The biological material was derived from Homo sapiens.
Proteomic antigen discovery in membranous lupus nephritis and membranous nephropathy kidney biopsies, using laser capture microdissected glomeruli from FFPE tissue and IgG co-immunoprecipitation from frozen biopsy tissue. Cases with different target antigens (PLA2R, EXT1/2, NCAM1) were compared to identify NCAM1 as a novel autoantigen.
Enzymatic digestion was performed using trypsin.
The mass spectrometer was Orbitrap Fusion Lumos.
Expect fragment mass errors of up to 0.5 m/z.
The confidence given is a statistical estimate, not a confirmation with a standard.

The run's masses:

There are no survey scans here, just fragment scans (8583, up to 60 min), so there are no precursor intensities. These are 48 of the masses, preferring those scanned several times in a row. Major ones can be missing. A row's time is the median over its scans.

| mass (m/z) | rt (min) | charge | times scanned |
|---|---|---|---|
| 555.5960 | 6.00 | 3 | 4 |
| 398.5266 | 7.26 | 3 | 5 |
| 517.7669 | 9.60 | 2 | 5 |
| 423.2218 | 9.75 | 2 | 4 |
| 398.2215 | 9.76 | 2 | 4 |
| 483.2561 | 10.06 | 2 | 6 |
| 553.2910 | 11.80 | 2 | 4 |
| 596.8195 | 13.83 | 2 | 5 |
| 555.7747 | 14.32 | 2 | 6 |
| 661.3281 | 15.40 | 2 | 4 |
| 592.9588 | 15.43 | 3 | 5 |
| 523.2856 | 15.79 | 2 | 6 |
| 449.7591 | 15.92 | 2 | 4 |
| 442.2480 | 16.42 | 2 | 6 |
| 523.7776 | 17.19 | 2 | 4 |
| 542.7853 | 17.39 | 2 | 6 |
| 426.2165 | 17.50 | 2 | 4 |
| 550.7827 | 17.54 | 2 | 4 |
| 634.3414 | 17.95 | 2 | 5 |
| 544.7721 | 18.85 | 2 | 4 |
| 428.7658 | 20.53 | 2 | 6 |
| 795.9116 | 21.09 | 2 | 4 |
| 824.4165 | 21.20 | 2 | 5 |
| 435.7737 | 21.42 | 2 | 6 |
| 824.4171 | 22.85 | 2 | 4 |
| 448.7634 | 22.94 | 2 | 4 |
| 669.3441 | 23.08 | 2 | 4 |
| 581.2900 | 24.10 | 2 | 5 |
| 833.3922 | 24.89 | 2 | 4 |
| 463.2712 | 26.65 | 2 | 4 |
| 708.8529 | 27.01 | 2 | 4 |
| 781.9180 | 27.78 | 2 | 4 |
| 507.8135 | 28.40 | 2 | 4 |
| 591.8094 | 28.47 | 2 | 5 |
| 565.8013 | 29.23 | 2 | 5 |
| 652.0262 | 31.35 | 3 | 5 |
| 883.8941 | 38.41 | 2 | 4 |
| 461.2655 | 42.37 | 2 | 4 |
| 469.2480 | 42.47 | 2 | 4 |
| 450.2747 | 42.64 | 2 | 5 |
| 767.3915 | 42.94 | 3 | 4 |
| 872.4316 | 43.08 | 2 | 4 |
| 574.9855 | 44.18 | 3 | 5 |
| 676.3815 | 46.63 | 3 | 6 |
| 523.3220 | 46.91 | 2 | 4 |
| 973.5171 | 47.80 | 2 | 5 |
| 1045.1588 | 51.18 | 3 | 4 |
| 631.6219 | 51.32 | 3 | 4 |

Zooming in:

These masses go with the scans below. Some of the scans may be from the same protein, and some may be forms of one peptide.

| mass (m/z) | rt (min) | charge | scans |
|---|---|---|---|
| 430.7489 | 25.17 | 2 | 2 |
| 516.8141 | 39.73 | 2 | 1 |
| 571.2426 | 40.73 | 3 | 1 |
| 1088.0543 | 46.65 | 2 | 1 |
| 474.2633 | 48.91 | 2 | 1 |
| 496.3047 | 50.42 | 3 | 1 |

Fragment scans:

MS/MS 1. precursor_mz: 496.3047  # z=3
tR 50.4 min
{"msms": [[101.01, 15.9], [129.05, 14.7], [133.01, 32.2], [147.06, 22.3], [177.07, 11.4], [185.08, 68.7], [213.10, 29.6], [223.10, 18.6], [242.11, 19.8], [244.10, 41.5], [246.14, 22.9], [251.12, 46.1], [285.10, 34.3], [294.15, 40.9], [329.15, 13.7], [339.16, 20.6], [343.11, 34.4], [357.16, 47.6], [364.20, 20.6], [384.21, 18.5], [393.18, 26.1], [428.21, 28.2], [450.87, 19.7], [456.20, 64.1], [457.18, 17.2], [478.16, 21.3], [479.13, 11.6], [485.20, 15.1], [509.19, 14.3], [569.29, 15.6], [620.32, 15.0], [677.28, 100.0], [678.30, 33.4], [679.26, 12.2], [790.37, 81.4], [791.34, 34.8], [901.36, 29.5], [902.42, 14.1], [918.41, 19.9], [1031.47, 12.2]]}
Best candidate: VISGVLQLGNIVFK
Chance of being right: 0.90
Runners-up: QKISEAFVKIPVK [0.05]
Fragment annotation for the leading candidate: [(677.28, "y(6)"), (790.37, "y(7)"), (185.08, "a(2)"), (456.20, "b(5)"), (357.16, "b(4)"), (294.15, "y(2)"), (791.34, "y(7) isotope"), (285.10, "b(6) 2+"), (678.30, "y(6) isotope"), (213.10, "b(2)"), (428.21, "a(5)"), (393.18, "y(3)"), (147.06, "y(1)"), (339.16, "b(4)-H2O or y(6) 2+"), (918.41, "y(8)"), (457.18, "b(5) isotope"), (569.29, "b(6)"), (620.32, "y(5)"), (129.05, "y(1)-H2O"), (329.15, "a(4)"), (1031.47, "y(9)")]

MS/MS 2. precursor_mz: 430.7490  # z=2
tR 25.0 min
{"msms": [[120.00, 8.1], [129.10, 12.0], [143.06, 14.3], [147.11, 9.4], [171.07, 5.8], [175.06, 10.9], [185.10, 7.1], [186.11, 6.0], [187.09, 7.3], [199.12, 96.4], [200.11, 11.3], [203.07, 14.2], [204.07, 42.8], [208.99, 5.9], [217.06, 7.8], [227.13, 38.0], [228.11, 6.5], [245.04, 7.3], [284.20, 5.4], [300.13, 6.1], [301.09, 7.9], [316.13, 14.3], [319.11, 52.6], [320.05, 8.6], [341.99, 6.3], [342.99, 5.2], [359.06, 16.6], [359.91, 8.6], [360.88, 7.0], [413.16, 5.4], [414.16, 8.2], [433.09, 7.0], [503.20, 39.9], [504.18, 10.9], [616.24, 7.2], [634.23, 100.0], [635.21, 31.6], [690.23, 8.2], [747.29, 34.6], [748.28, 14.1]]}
Best candidate: LIGNM[Oxidation]ALL
Chance of being right: 0.95
Runners-up: nothing close
Fragment annotation: [(634.23, "y(6)"), (199.12, "a(2)"), (227.13, "b(2)"), (747.29, "y(7)"), (635.21, "y(6) isotope"), (316.13, "y(3)"), (748.28, "y(7) isotope"), (245.04, "y(2)"), (616.24, "b(6)"), (208.99, "b(2)-H2O"), (284.20, "b(3)")]

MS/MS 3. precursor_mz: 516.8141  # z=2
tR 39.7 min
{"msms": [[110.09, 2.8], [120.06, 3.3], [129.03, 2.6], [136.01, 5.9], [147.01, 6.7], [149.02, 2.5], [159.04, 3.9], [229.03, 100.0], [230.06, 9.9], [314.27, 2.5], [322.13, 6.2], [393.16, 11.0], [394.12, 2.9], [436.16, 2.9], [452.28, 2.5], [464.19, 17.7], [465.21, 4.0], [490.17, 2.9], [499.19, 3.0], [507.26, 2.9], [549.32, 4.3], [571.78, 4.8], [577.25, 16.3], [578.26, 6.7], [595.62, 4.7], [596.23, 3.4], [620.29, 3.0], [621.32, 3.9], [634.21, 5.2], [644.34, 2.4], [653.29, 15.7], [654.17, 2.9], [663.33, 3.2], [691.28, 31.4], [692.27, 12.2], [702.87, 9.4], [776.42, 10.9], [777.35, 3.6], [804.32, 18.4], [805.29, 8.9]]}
Best candidate: ALHAAIGGIPL
Chance of being right: 0.99
Runners-up: nothing close
Fragment annotation: [(229.03, "y(2)"), (691.28, "b(8)"), (804.32, "b(9)"), (464.19, "b(5)"), (577.25, "b(6)"), (692.27, "b(8) isotope"), (393.16, "b(4)"), (776.42, "a(9)"), (805.29, "b(9) isotope"), (578.26, "b(6) isotope"), (322.13, "b(3)"), (634.21, "b(7)"), (549.32, "a(6)"), (465.21, "b(5) isotope"), (663.33, "a(8)"), (394.12, "b(4) isotope"), (436.16, "a(5)"), (110.09, "Imm-H")]

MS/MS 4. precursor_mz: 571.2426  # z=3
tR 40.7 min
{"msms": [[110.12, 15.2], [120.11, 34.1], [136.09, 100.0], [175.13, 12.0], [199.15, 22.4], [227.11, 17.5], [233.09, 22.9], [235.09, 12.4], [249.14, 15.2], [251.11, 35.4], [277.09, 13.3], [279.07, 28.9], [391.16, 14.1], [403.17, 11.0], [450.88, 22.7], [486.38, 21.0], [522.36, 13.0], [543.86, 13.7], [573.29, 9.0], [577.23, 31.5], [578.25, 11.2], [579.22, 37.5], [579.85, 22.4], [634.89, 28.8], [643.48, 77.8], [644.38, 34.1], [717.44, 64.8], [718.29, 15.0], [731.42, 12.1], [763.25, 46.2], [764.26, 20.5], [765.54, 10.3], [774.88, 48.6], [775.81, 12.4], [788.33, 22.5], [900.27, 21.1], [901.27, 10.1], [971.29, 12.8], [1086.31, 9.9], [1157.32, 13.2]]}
Best candidate: YDFEADAHWWSER
Chance of being right: 0.99
Runners-up: nothing close
Fragment annotation: [(136.09, "Imm-Y"), (643.48, "y(10) 2+"), (717.44, "y(11) 2+"), (774.88, "y(12) 2+"), (763.25, "y(5)"), (579.22, "y(9) 2+"), (251.11, "a(2)"), (120.11, "Imm-F"), (577.23, "y(4)"), (279.07, "b(2)"), (634.89, "y(10)-H2O 2+"), (450.88, "y(6) 2+"), (900.27, "y(6)"), (486.38, "y(7) 2+"), (764.26, "y(5) isotope"), (110.12, "Imm-H"), (391.16, "y(3)"), (543.86, "y(8) 2+"), (971.29, "y(7)"), (175.13, "y(1)"), (578.25, "y(4) isotope"), (901.27, "y(6) isotope"), (1086.31, "y(8)")]

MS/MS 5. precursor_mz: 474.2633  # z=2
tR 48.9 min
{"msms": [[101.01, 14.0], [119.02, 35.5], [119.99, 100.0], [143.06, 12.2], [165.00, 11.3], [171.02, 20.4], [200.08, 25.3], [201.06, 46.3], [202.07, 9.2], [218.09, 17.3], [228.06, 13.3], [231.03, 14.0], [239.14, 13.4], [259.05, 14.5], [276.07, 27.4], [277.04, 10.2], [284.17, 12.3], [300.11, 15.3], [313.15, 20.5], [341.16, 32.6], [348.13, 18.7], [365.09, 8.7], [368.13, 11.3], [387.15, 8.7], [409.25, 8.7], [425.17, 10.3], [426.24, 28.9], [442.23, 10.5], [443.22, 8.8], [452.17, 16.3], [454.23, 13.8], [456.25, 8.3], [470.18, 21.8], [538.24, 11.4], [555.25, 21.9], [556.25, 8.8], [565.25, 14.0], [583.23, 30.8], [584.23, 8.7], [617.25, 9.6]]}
Best candidate: LGLGLEFQA
Chance of being right: 0.90
Runners-up: nothing close
Fragment annotation: [(119.99, "Imm-F"), (201.06, "y(2)-NH3"), (341.16, "b(4)"), (583.23, "b(6)"), (200.08, "y(2)-H2O"), (171.02, "b(2)"), (348.13, "y(3)-NH3"), (218.09, "y(2)"), (565.25, "b(6)-H2O"), (454.23, "b(5)"), (284.17, "b(3)"), (143.06, "a(2)"), (365.09, "y(3)"), (584.23, "b(6) isotope")]

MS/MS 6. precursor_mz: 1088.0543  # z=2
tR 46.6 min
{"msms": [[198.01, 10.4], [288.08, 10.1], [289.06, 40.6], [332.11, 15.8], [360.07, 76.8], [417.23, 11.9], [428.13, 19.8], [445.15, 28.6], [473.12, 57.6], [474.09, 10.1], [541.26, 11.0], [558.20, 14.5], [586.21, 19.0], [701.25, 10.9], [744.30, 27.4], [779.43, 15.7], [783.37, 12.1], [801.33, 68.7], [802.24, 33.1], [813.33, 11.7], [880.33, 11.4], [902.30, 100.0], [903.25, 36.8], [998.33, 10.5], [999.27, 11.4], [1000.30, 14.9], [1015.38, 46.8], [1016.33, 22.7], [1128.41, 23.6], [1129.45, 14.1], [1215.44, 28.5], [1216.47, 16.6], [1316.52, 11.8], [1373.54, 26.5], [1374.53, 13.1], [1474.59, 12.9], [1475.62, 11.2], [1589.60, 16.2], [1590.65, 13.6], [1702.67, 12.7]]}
Best candidate: GC[Carbamidomethyl]AAILDTGTSLITGPTEEIR
Chance of being right: 0.99
Runners-up: nothing close
Fragment annotation: [(902.30, "y(8)"), (360.07, "b(4)"), (801.33, "y(7)"), (473.12, "b(5)"), (1015.38, "y(9)"), (289.06, "b(3)"), (903.25, "y(8) isotope"), (445.15, "a(5)"), (1215.44, "y(11)"), (744.30, "y(6)"), (1373.54, "y(13)"), (1128.41, "y(10)"), (1016.33, "y(9) isotope"), (586.21, "b(6)"), (1216.47, "y(11) isotope"), (1589.60, "y(15)"), (332.11, "a(4)"), (558.20, "a(6)"), (1129.45, "y(10) isotope"), (1590.65, "y(15) isotope"), (1474.59, "y(14)"), (1702.67, "y(16)"), (417.23, "y(3)"), (1316.52, "y(12)"), (1475.62, "y(14) isotope"), (701.25, "b(7)"), (998.33, "y(9)-NH3"), (288.08, "y(2)"), (474.09, "b(5) isotope")]

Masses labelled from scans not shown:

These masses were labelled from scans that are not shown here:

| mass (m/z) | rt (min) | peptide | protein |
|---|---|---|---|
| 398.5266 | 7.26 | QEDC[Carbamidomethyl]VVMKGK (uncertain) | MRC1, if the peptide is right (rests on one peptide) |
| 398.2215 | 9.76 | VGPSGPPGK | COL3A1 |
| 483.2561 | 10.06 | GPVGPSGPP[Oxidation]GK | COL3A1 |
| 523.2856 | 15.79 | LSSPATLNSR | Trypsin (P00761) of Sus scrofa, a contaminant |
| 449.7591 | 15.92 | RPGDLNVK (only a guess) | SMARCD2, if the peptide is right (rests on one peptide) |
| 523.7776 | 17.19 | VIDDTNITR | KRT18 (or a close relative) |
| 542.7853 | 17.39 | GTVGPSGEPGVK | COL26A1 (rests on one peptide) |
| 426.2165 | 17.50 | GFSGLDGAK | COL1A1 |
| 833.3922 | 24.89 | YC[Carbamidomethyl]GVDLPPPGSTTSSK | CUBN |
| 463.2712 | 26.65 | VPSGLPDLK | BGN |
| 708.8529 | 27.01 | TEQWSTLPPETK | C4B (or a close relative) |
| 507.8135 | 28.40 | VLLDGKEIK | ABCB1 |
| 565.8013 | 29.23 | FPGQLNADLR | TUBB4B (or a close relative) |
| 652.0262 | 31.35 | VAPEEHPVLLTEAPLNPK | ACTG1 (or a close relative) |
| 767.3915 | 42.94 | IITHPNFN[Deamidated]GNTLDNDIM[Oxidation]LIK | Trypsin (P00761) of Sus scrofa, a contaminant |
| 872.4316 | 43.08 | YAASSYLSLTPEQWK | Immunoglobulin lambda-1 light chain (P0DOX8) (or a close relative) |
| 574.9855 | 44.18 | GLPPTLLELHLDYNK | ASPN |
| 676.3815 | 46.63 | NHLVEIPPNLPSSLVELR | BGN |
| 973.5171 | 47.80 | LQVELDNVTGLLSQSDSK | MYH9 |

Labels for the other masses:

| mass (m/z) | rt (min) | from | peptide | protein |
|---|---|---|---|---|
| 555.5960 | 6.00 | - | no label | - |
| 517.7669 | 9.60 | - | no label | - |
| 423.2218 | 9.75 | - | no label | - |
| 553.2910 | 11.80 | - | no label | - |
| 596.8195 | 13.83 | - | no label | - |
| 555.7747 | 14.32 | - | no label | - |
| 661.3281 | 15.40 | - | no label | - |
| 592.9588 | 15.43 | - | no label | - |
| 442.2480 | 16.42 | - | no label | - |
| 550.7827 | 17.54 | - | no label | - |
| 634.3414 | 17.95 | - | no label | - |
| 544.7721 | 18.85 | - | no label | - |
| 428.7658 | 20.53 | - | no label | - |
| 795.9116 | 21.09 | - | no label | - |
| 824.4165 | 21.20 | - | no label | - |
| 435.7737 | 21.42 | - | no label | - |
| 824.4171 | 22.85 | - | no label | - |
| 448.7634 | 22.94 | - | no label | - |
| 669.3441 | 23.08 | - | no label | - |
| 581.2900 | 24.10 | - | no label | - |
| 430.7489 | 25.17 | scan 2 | LIGNM[Oxidation]ALL | ARPC3 |
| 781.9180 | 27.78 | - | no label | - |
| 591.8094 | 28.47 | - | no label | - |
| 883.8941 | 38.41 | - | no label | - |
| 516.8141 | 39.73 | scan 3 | ALHAAIGGIPL | NAPSA |
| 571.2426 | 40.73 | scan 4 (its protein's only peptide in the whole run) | YDFEADAHWWSER | RHCG (rests on one peptide) |
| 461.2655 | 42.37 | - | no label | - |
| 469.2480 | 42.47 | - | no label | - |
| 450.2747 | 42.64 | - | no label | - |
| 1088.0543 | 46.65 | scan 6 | GC[Carbamidomethyl]AAILDTGTSLITGPTEEIR | NAPSA |
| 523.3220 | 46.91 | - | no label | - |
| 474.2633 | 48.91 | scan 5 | LGLGLEFQA | VDAC1 |
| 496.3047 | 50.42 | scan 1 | VISGVLQLGNIVFK | MYH9 |
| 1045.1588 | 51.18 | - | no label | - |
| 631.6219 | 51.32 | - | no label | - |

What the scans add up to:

- Scans 3 and 6: 2 peptides of Napsin-A (NAPSA, O96009). These scans cover residues 277-308 of its 420 residues.